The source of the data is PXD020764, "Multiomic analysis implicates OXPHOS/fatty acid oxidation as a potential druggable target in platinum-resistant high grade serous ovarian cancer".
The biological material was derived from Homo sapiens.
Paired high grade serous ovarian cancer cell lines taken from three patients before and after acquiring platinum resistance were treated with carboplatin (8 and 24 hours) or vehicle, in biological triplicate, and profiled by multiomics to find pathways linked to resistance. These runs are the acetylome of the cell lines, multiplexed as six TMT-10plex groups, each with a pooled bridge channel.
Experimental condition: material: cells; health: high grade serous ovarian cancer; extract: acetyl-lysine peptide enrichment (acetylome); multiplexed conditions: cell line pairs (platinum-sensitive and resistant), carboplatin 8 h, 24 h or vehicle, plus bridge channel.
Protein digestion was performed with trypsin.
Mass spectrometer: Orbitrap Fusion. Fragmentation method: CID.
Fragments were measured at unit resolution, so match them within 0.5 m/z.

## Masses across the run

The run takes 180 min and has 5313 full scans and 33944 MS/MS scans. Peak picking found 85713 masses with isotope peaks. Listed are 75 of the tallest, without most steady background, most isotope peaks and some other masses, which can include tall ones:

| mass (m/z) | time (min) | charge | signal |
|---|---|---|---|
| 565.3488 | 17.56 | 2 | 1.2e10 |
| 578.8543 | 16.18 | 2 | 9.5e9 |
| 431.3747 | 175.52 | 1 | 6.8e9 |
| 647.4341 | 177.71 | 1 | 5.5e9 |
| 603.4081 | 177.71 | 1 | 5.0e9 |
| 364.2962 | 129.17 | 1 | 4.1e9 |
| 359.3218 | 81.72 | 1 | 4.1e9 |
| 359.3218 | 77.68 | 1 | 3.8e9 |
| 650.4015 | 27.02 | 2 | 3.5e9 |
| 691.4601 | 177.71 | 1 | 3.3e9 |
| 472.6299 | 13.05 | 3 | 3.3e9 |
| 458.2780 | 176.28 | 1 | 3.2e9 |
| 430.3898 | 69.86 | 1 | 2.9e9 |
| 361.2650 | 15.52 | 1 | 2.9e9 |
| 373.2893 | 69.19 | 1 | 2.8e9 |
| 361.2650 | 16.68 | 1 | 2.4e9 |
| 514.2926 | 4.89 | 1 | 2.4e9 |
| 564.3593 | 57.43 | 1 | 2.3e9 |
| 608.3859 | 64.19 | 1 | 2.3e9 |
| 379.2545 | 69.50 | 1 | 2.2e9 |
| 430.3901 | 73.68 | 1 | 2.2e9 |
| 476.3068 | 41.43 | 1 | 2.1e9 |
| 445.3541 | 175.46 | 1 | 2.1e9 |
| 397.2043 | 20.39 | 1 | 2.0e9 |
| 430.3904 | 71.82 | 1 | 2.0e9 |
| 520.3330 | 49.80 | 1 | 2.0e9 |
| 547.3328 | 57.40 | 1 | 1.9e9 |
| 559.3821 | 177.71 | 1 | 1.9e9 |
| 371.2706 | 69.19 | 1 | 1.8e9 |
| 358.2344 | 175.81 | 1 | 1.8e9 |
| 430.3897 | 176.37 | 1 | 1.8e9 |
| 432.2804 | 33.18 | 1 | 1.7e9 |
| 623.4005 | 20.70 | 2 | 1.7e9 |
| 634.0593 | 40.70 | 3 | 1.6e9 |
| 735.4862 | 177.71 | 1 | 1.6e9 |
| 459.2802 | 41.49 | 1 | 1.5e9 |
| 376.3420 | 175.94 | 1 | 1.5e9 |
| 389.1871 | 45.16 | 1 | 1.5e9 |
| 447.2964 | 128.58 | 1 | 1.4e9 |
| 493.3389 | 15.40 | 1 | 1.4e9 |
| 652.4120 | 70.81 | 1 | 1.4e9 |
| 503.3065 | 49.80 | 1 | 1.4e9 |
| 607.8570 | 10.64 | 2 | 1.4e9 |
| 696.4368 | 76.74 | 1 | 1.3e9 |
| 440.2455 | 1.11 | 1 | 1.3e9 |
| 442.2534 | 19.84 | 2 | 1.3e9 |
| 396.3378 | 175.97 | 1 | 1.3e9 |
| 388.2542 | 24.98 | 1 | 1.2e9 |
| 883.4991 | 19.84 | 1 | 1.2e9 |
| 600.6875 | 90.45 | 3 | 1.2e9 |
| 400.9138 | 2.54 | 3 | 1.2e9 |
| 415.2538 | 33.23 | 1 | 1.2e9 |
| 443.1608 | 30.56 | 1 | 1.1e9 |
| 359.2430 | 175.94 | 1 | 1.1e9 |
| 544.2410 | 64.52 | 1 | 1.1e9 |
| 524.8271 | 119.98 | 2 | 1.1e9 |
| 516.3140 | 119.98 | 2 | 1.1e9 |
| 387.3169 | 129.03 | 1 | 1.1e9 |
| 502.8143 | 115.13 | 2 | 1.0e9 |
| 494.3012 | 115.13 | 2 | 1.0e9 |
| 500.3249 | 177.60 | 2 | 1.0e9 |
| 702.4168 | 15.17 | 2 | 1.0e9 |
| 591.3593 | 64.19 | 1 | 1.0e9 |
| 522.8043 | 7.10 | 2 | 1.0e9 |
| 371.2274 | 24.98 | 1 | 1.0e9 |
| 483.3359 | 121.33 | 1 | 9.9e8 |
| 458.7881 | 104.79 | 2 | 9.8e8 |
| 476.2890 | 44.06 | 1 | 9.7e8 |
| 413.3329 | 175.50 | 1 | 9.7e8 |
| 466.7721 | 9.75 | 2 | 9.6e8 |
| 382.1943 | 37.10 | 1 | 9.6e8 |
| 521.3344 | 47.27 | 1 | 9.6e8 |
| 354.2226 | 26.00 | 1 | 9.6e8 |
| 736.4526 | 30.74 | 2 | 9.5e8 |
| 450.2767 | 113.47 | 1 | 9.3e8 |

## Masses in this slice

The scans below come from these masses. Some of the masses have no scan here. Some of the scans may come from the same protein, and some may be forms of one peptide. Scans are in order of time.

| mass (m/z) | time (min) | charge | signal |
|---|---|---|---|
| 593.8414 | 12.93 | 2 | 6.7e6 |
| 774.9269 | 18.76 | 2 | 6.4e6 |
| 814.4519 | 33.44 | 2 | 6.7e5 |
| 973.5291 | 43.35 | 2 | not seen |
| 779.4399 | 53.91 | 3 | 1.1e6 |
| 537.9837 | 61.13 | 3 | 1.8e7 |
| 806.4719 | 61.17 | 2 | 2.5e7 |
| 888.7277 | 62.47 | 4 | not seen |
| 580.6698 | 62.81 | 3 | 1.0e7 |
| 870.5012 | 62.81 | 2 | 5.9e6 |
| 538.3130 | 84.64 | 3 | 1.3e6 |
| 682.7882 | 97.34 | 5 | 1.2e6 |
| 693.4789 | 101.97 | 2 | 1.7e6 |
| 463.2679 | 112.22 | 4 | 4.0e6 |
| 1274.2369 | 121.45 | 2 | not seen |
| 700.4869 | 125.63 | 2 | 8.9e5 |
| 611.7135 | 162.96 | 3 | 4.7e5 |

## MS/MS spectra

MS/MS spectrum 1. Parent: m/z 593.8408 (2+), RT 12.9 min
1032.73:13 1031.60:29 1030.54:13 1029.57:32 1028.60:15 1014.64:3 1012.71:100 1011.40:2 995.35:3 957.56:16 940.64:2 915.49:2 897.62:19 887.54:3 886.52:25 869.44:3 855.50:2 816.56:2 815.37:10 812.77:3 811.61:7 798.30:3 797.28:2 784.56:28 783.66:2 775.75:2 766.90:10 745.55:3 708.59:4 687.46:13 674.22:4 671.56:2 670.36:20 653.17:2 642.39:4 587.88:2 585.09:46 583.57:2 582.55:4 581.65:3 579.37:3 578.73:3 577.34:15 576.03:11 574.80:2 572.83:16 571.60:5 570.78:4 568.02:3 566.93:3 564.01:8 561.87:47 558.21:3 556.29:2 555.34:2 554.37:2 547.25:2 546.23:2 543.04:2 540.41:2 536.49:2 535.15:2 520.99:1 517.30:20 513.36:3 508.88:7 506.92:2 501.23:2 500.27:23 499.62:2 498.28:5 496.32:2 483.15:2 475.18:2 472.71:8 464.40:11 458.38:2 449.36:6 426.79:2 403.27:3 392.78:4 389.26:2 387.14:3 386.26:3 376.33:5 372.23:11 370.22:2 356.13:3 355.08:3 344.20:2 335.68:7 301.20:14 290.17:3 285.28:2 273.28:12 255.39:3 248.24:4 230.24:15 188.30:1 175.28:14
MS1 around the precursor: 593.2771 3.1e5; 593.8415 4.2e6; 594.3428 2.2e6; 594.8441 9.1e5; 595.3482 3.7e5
Interpretation: (+229.16)-AAQK(+42.01)NIDR 99%
Source protein: E3 ubiquitin-protein transferase MAEA (MAEA, Q7L5Y9)
Ions assigned:
- 1012.71: b7
- 585.09: precursor-18^2
- 784.56: b5
- 886.52: y7
- 500.27: b3
- 517.30: y4
- 670.36: b4
- 897.62: b6
- 175.28: y1
- 301.20: b1
- 687.46: y5
- 273.28: a1
- 372.23: b2
- 815.37: y6
- 403.27: y3
- 386.26: y3-17
- 887.54: y7 M+1
- 290.17: y2
- 501.23: b3 M+1
- 816.56: y6 M+1
- 671.56: b4 M+1

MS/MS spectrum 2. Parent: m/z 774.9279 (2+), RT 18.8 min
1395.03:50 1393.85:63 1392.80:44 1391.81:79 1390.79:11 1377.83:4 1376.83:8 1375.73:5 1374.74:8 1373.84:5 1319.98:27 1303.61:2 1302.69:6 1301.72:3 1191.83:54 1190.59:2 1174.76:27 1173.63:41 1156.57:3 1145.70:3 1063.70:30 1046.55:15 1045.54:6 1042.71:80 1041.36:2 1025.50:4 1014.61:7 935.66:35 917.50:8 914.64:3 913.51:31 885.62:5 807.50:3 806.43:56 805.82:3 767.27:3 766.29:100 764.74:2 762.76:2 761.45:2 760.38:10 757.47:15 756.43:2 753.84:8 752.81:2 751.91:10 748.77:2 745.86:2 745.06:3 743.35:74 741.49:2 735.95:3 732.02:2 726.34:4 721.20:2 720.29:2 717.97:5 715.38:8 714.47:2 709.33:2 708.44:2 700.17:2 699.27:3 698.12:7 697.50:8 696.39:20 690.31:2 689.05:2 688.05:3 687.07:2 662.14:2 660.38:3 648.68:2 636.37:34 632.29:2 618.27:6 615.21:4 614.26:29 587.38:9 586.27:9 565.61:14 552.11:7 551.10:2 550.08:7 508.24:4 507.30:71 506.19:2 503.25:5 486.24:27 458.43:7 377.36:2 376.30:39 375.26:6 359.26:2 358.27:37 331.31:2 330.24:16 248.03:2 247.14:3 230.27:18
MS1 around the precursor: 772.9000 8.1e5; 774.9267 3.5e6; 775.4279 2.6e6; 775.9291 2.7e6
Interpretation: (+229.16)-QQQEK(+42.01)EMK(+229.16) 99%
Source protein: Apoptotic chromatin condensation inducer in the nucleus (ACIN1, Q9UKV3)
Ions assigned:
- 766.29: precursor-18^2
- 1042.71: b6
- 743.35: b4
- 507.30: y2
- 806.43: y4
- 1191.83: y7
- 1173.63: b7
- 376.30: y1
- 358.27: b1
- 935.66: y5
- 636.37: y3
- 913.51: b5
- 1063.70: y6
- 614.26: b3
- 486.24: b2
- 1174.76: b7 M+1
- 330.24: a1
- 1046.55: y6-17
- 586.27: a3
- 715.38: a4
- 917.50: y5-18
- 458.43: a2
- 1014.61: a6
- 1045.54: y6-18
- 618.27: y3-18
- 508.24: y2 M+1
- 726.34: b4-17
- 615.21: b3 M+1
- 1025.50: b6-17
- 807.50: y4 M+1
- 1156.57: b7-17
- 914.64: b5 M+1
- 377.36: y1 M+1

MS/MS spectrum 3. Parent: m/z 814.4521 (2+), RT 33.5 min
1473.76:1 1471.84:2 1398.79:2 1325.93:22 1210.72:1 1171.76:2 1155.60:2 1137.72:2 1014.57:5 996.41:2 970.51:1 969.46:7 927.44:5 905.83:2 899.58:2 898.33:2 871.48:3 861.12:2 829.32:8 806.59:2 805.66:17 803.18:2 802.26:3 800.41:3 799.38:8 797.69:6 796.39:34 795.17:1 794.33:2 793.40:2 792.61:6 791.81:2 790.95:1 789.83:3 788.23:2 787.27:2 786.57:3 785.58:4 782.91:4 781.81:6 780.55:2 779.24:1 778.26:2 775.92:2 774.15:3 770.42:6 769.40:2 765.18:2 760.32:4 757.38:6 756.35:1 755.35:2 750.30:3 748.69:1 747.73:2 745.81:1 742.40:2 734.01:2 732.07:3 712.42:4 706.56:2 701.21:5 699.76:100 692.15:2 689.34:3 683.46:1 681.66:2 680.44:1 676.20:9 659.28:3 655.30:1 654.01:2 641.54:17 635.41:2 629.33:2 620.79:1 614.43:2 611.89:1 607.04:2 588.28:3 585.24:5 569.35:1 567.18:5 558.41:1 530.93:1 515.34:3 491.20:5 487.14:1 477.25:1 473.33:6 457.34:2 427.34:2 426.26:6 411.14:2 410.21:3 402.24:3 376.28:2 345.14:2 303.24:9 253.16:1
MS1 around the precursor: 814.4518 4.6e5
Interpretation: (+229.16)-GK(+42.01)TAQGLSPVDQR 99%
Source protein: E3 ubiquitin-protein ligase TRIM33 (TRIM33, Q9UPN9)
Ions assigned:
- 796.39: b6-18
- 1325.93: b11
- 805.66: precursor-18^2
- 303.24: y2
- 757.38: b5
- 1014.57: b8
- 701.21: y6
- 927.44: b7
- 871.48: y8
- 629.33: b4
- 614.43: y5

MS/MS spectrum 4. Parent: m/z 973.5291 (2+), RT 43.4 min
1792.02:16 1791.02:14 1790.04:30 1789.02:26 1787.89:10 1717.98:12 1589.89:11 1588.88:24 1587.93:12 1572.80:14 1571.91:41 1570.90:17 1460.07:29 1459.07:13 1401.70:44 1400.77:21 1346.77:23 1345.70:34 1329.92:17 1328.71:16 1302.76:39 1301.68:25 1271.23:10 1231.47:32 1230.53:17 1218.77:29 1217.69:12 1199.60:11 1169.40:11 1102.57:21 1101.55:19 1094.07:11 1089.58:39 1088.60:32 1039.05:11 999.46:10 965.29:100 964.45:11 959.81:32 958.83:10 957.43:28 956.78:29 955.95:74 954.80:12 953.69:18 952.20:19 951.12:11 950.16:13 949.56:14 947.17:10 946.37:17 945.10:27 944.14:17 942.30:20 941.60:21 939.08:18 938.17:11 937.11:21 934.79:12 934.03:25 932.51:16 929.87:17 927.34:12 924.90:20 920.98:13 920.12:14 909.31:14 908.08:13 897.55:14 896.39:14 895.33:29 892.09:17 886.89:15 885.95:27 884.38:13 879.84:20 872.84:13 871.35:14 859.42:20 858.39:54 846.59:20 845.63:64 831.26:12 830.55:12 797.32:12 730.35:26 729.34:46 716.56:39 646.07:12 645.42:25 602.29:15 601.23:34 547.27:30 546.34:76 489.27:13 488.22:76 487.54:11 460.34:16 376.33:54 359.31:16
Interpretation: (+229.16)-EEIQENEEAVK(+42.01)K(+229.16) 99%
Source protein: Telomeric repeat-binding factor 2-interacting protein 1 (TERF2IP, Q9NYB0)
Ions assigned:
- 488.22: b2
- 546.34: y2
- 845.63: y5
- 858.39: b5
- 376.33: y1
- 729.34: b4
- 716.56: y4
- 601.23: b3
- 1345.70: y9
- 1088.60: y7
- 547.27: y2 M+1
- 730.35: b4 M+1
- 1301.68: b9
- 645.42: y3
- 1346.77: y9 M+1
- 1400.77: b10
- 846.59: y5 M+1
- 859.42: b5 M+1
- 1101.55: b7
- 1230.53: b8
- 1328.71: y9-17
- 359.31: b1 or y1-17
- 602.29: b3 M+1
- 489.27: b2 M+1
- 1217.69: y8
- 1587.93: y11
- 1199.60: y8-18
- 964.45: precursor-18^2

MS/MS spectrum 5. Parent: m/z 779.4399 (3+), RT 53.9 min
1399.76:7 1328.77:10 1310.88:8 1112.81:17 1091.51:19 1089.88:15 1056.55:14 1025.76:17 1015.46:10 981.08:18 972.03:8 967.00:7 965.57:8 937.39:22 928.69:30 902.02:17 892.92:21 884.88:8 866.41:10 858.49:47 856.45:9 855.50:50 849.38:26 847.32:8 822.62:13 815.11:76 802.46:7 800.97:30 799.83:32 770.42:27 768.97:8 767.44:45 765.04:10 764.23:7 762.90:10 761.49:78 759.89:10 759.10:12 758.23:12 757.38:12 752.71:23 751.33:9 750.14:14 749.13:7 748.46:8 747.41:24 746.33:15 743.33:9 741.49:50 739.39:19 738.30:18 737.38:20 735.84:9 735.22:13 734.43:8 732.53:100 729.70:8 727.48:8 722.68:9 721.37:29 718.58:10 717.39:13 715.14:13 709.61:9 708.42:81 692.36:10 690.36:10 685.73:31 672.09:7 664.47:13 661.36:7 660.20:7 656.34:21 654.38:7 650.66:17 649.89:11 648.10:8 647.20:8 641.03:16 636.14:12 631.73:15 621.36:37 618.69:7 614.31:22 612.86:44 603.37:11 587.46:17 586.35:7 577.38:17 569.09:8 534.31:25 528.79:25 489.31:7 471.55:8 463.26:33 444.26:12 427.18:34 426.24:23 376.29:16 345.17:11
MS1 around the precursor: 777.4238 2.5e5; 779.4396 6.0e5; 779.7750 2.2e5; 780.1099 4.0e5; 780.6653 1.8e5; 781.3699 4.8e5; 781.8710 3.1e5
Interpretation: (+229.16)-K(+229.16)PEENPASK(+42.01)FSSASK(+229.16) 99%
Source protein: Eukaryotic translation initiation factor 4B (EIF4B, P23588)
Ions assigned:
- 732.53: b9-18^2
- 708.42: y5
- 815.11: b10^2
- 741.49: b9^2
- 855.50: y6
- 858.49: b11^2
- 612.86: b7^2
- 621.36: y4
- 463.26: y2
- 528.79: b5^2
- 534.31: y3
- 937.39: b13^2
- 656.34: b8^2
- 892.92: b12-18^2
- 981.08: b14^2
- 577.38: b6^2
- 587.46: b1
- 902.02: b12^2
- 641.03: y10^2
- 376.29: y1
- 1056.55: b5
- 603.37: y4-18
- 690.36: y5-18
- 762.90: y12^2
- 856.45: y6 M+1
- 709.61: y5 M+1
- 972.03: b14-18^2

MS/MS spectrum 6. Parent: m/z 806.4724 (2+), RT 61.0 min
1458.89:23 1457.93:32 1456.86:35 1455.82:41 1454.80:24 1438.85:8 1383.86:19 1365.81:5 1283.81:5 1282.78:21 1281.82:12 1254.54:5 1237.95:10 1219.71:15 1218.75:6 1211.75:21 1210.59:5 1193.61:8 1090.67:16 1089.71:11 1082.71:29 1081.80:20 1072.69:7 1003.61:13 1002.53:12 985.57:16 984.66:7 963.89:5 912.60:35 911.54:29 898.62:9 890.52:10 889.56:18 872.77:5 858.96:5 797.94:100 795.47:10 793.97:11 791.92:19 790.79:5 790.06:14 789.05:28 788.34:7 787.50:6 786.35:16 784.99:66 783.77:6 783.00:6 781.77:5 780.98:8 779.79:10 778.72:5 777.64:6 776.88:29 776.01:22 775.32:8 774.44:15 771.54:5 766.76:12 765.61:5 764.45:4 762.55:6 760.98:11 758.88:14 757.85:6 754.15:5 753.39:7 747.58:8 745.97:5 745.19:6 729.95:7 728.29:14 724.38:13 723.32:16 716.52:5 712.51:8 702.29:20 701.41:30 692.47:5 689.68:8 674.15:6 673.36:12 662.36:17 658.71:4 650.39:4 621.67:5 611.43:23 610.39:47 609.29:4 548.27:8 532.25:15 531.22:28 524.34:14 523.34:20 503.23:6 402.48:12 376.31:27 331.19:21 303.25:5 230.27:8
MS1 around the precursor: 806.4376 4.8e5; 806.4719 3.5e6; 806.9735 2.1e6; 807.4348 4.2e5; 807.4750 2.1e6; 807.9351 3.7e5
Interpretation: (+229.16)-TAEK(+42.01)TSLSFK(+229.16) 99%
Source protein: E3 ubiquitin-protein ligase TRIM33 (TRIM33, Q9UPN9)
Ions assigned:
- 797.94: precursor-18^2
- 610.39: y3
- 701.41: b4
- 911.54: y6
- 531.22: b3
- 376.31: y1
- 611.43: y3 M+1
- 331.19: b1
- 1081.80: y7
- 523.34: y2
- 889.56: b6
- 985.57: b7-17
- 723.32: y4
- 1219.71: b9-17
- 774.44: a5
- 673.36: a4
- 1002.53: b7
- 1281.82: y9
- 1089.71: b8
- 890.52: b6 M+1
- 1193.61: y8-17
- 984.66: b7-18
- 1072.69: b8-17
- 503.23: a3
- 1218.75: b9-18
- 303.25: a1
- 1210.59: y8

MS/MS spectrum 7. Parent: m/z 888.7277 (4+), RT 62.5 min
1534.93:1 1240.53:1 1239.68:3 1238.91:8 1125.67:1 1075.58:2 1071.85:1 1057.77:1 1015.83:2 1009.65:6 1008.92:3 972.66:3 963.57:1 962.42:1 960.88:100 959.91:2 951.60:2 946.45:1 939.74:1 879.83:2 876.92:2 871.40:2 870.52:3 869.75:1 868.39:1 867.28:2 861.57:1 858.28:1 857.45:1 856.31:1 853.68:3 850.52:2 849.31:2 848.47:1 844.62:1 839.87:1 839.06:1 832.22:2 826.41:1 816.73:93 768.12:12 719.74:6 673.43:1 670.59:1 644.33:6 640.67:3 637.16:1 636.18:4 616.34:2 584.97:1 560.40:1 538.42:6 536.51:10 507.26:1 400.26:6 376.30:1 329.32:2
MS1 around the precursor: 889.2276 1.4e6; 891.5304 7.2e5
Interpretation: (+229.16)-GADK(+42.01)AK(+229.16)PPPGGGEQEPPPPPAPQDVEMK(+229.16) isolated at M+1 99%
Source protein: 26S proteasome non-ATPase regulatory subunit 3 (PSMD3, O43242)
Ions assigned:
- 960.88: b15^2
- 816.73: y13^2
- 536.51: b6^2
- 1238.91: b21^2
- 538.42: y7^2
- 636.18: y3
- 972.66: b25^3
- 1008.92: b16^2
- 850.52: y5
- 951.60: b15-18^2
- 637.16: y3 M+1

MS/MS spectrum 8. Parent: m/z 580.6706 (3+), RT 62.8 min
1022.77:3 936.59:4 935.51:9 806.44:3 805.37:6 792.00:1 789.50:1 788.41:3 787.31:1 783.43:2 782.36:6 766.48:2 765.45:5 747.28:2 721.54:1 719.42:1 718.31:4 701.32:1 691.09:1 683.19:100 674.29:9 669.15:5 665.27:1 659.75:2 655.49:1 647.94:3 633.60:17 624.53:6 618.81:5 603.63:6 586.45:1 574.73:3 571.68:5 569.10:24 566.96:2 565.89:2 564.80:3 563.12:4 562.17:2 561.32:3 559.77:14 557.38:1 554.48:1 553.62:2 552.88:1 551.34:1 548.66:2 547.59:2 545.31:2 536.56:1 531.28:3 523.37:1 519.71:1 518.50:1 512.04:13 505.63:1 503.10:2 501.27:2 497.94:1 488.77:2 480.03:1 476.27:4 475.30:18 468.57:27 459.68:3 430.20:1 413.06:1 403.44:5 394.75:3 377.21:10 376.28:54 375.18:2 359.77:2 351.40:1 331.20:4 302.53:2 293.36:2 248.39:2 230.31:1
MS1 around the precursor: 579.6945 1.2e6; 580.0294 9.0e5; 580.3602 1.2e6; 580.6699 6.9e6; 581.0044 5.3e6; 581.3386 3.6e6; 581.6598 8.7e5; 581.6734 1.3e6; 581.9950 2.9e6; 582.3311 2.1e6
Interpretation: (+229.16)-TSLSFK(+42.01)SDQVK(+229.16) 99%
Source protein: E3 ubiquitin-protein ligase TRIM33 (TRIM33, Q9UPN9)
Ions assigned:
- 683.19: b10^2
- 376.28: y1
- 468.57: b6^2
- 569.10: b8^2
- 475.30: y2
- 633.60: b9^2
- 512.04: b7^2
- 377.21: y1 M+1
- 935.51: b6
- 674.29: b10-17^2 or b10-18^2
- 805.37: y5
- 765.45: b5
- 403.44: y5^2
- 331.20: b1
- 476.27: y2 M+1
- 936.59: b6 M+1
- 806.44: y5 M+1
- 531.28: b3
- 788.41: y5-17
- 766.48: b5 M+1
- 789.50: y5-17 M+1

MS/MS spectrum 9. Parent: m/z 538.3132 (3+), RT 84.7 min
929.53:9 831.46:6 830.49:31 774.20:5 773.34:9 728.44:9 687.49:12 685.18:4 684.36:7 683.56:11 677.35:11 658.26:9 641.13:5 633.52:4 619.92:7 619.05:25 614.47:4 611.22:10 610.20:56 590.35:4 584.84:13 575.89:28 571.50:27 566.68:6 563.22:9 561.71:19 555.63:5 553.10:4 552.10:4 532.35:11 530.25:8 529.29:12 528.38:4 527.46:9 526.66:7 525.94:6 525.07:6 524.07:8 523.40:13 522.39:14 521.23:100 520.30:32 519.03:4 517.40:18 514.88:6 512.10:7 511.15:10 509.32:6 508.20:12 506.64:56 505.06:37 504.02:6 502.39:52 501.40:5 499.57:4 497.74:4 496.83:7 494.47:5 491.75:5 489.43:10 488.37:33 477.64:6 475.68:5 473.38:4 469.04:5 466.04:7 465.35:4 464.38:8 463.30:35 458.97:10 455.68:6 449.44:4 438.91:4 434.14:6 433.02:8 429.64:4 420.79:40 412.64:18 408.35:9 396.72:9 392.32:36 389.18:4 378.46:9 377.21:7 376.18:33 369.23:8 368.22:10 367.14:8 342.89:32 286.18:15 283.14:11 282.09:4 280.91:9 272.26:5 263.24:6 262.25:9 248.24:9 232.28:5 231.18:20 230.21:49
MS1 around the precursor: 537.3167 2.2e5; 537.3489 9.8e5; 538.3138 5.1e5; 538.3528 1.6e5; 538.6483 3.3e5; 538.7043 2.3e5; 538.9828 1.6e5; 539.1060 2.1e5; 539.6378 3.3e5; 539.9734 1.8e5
Interpretation: (+229.16)-GFHIVGYFSK(+229.16) 99%
Source protein: Histone acetyltransferase KAT5 (KAT5, Q92993)
Ions assigned:
- 610.20: y3
- 502.39: b7^2
- 420.79: b6^2
- 392.32: b5^2
- 463.30: y2
- 376.18: y1
- 342.89: b4^2
- 830.49: y5
- 575.89: b8^2
- 571.50: b3
- 286.18: b3^2
- 532.35: precursor-18^3
- 611.22: y3 M+1
- 773.34: y4
- 929.53: y6
- 464.38: y2 M+1
- 377.21: y1 M+1
- 831.46: y5 M+1
- 774.20: y4 M+1
- 590.35: y8^2

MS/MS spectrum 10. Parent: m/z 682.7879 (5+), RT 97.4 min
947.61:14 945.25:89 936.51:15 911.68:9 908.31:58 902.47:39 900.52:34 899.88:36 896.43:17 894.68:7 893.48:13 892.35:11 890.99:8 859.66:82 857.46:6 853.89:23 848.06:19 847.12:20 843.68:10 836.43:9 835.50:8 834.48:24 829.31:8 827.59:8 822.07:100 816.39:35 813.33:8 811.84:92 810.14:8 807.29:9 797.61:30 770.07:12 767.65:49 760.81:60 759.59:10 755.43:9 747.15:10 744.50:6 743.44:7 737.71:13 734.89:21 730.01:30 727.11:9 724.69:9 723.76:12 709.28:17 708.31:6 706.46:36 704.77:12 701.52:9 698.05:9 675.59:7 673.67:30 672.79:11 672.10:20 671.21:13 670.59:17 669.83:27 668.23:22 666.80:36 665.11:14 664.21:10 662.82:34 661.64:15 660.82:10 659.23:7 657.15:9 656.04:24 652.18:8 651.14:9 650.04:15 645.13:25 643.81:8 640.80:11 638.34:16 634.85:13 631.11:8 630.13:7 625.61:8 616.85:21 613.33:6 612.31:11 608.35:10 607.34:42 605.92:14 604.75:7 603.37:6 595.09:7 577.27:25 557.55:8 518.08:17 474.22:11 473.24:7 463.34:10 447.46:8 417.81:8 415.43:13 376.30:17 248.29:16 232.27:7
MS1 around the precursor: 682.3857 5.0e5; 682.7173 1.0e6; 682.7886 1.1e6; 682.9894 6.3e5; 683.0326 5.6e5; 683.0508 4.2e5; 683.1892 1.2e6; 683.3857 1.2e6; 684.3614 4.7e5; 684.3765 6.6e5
Interpretation: unidentified

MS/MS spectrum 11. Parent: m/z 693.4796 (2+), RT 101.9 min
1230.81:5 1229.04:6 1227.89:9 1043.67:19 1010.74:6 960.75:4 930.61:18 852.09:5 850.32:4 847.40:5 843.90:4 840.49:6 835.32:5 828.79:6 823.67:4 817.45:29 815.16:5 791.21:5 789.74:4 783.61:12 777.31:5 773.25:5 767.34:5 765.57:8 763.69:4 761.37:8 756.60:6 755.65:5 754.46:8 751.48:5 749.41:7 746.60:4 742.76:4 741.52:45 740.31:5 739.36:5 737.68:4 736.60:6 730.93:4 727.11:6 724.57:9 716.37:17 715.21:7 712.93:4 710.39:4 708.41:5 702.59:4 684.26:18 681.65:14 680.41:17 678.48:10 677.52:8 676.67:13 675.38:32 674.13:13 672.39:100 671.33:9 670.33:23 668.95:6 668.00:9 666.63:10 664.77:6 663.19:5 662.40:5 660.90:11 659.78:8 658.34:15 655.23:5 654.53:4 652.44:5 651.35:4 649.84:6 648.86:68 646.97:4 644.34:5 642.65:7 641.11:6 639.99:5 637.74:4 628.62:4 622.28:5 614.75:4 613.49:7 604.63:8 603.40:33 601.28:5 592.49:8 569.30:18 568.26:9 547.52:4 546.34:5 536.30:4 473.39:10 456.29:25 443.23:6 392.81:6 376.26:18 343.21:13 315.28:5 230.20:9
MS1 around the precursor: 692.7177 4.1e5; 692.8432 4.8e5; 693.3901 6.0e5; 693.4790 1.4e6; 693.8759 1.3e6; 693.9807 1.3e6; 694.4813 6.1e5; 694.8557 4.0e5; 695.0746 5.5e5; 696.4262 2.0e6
Interpretation: (+229.16)-LIITLGK(+42.01)K(+229.16) 99%
Source protein: Chromodomain-helicase-DNA-binding protein 9 (CHD9, Q3L8U1)
Ions assigned:
- 603.40: y3
- 817.45: y5
- 456.29: b2
- 670.33: b4
- 1043.67: y7
- 376.26: y1
- 684.26: precursor-18^2
- 569.30: b3
- 930.61: y6
- 716.37: y4
- 343.21: b1
- 783.61: b5
- 671.33: b4 M+1
- 765.57: b5-18
- 1010.74: b7
- 840.49: b6
- 652.44: b4-18
- 546.34: y2
- 315.28: a1

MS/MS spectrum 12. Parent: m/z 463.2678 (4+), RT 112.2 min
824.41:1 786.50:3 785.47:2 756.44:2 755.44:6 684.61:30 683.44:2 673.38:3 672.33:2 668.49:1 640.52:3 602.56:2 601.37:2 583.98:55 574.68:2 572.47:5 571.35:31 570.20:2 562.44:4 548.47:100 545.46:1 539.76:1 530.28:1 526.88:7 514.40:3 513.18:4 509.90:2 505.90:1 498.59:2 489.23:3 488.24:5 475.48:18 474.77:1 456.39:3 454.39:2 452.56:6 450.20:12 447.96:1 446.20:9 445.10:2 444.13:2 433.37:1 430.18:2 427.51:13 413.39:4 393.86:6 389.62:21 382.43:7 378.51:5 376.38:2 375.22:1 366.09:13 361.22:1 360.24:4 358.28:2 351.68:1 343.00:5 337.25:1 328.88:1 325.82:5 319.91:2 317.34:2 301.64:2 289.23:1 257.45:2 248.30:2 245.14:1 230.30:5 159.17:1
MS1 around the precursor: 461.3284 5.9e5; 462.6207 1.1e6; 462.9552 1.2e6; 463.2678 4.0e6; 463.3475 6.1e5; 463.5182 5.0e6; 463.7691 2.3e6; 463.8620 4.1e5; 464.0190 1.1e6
Interpretation: (+229.16)-LK(+42.01)AQLNELVNSHGR 40%
Source protein: Envoplakin (EVPL, Q92817), if the peptide is right
Ions assigned:
- 583.98: b3
- 343.00: b1

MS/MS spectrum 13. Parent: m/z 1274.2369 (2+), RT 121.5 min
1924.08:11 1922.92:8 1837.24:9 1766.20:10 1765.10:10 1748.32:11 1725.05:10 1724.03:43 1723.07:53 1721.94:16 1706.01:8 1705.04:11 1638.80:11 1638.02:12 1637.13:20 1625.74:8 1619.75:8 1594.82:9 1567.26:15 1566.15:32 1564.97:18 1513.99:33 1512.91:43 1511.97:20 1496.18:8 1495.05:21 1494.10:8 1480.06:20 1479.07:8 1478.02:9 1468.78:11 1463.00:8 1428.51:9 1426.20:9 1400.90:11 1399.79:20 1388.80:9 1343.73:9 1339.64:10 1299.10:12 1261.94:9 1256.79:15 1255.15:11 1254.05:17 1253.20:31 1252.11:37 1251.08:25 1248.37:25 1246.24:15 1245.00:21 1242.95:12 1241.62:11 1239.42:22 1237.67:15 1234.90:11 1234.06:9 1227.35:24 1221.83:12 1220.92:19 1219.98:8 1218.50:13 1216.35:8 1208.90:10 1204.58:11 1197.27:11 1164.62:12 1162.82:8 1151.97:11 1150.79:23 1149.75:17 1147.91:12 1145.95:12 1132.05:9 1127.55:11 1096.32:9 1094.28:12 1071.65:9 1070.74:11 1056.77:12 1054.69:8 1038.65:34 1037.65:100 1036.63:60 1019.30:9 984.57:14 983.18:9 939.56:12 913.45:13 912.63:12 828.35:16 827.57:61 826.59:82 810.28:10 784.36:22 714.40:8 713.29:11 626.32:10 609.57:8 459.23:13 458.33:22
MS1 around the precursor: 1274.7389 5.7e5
Interpretation: (+229.16)-EVPASAQASGK(+42.01)TLPIPVQITLR 99%
Source protein: Histone acetyltransferase KAT5 (KAT5, Q92993)
Ions assigned:
- 826.59: y7
- 1036.63: y9
- 458.33: b2
- 784.36: b6
- 1511.97: b13
- 1564.97: y14
- 1149.75: y10
- 1721.94: b15
- 912.63: b7
- 939.56: y8
- 1127.55: b10
- 1070.74: b9
- 1705.04: b15-17
- 713.29: b5
- 626.32: b4
- 1478.02: y13
- 1071.65: b9 M+1
- 1494.10: b13-18
- 1706.01: b15-17 M+1
- 1479.07: y13 M+1
- 609.57: b4-17

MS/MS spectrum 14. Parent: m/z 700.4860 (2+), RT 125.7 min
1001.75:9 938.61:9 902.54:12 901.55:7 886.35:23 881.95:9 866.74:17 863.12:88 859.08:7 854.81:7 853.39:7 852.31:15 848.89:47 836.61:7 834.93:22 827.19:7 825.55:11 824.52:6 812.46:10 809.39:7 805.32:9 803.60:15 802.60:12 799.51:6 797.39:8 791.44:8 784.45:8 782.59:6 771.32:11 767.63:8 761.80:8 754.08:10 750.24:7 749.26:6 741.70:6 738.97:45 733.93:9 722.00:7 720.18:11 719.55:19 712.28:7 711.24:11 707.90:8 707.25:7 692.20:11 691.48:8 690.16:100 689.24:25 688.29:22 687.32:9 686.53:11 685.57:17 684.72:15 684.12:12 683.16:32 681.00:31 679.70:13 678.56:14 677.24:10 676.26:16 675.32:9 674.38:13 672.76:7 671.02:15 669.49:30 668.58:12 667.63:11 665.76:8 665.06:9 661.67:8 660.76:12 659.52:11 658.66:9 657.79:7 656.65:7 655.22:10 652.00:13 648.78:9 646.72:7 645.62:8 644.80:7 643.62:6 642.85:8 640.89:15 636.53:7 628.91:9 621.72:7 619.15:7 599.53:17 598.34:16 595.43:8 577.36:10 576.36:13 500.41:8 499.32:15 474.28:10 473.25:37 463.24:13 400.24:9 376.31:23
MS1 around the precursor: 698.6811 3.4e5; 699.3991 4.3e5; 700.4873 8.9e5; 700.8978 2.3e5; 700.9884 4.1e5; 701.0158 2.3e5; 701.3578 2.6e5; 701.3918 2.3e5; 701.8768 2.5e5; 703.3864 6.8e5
Interpretation: (+229.16)-GLVVLLISK(+229.16) 90%
Source protein: All trans-polyprenyl-diphosphate synthase PDSS2 (PDSS2, Q86YH6)
Ions assigned:
- 376.31: y1
- 598.34: b4
- 499.32: b3
- 463.24: y2
- 576.36: y3
- 802.60: y5
- 400.24: b2
- 784.45: y5-18
- 901.55: y6
- 824.52: b6

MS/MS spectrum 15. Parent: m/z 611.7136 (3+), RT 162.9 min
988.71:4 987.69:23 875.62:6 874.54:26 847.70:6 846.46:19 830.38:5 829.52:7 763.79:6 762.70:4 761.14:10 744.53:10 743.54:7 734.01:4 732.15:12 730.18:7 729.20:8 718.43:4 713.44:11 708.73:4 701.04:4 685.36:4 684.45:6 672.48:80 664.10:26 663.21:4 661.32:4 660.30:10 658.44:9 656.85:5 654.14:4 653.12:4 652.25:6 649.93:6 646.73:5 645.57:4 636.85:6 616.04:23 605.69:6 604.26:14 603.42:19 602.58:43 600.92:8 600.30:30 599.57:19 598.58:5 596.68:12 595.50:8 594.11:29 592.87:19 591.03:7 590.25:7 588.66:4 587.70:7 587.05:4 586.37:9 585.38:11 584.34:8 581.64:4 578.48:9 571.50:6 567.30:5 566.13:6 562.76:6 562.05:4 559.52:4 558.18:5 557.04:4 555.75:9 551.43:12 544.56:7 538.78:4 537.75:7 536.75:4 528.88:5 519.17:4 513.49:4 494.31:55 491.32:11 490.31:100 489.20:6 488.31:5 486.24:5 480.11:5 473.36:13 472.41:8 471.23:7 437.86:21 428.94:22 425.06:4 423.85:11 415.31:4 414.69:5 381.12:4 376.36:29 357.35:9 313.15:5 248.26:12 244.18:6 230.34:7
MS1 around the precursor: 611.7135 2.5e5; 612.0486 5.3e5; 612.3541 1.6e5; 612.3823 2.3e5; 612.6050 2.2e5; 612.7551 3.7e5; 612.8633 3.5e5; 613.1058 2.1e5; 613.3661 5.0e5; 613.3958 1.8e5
Interpretation: (+229.16)-VAIFTLINEINK(+229.16) 99%
Source protein: E3 ubiquitin-protein ligase TRIM33 (TRIM33, Q9UPN9)
Ions assigned:
- 490.31: y2
- 672.48: b10^2
- 494.31: b7^2
- 376.36: y1
- 874.54: b6
- 987.69: b7
- 616.04: b9^2
- 428.94: b6-18^2
- 437.86: b6^2
- 603.42: y3
- 846.46: y5
- 551.43: b8^2
- 585.38: y3-18
- 423.85: y5^2
- 491.32: y2 M+1
- 578.48: y8-18^2
- 875.62: b6 M+1
- 988.71: b7 M+1

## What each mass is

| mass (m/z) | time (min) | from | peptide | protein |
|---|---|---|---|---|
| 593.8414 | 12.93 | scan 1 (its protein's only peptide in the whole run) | (+229.16)-AAQK(+42.01)NIDR | MAEA (rests on one peptide) |
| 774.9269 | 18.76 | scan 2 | (+229.16)-QQQEK(+42.01)EMK(+229.16) | ACIN1 |
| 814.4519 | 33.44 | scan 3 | (+229.16)-GK(+42.01)TAQGLSPVDQR | TRIM33 |
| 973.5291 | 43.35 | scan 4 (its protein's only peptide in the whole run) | (+229.16)-EEIQENEEAVK(+42.01)K(+229.16) | TERF2IP (rests on one peptide) |
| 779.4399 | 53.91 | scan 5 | (+229.16)-K(+229.16)PEENPASK(+42.01)FSSASK(+229.16) | EIF4B |
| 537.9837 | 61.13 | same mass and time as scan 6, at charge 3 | (+229.16)-TAEK(+42.01)TSLSFK(+229.16) | TRIM33 |
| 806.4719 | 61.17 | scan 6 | (+229.16)-TAEK(+42.01)TSLSFK(+229.16) | TRIM33 |
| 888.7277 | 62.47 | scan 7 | (+229.16)-GADK(+42.01)AK(+229.16)PPPGGGEQEPPPPPAPQDVEMK(+229.16) isolated at M+1 | PSMD3 |
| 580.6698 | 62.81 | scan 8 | (+229.16)-TSLSFK(+42.01)SDQVK(+229.16) | TRIM33 |
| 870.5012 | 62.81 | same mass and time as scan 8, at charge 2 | (+229.16)-TSLSFK(+42.01)SDQVK(+229.16) | TRIM33 |
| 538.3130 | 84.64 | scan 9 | (+229.16)-GFHIVGYFSK(+229.16) | KAT5 |
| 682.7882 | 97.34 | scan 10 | not assigned | - |
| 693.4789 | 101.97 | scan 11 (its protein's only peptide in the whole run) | (+229.16)-LIITLGK(+42.01)K(+229.16) | CHD9 (rests on one peptide) |
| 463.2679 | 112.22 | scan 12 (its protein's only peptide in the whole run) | (+229.16)-LK(+42.01)AQLNELVNSHGR (only a guess) | EVPL, if the peptide is right (rests on one peptide) |
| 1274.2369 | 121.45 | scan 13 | (+229.16)-EVPASAQASGK(+42.01)TLPIPVQITLR | KAT5 |
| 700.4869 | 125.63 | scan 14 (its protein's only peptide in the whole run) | (+229.16)-GLVVLLISK(+229.16) | PDSS2 (rests on one peptide) |
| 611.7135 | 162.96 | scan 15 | (+229.16)-VAIFTLINEINK(+229.16) | TRIM33 |

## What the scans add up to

- Scans 3, 6, 8 and 15: 4 peptides of E3 ubiquitin-protein ligase TRIM33 (TRIM33, Q9UPN9). These scans cover residues 364-375, 760-774 and 952-964 of its 1127 residues.
- Scans 9 and 13: 2 peptides of Histone acetyltransferase KAT5 (KAT5, Q92993). These scans cover residues 94-115 and 348-357 of its 513 residues.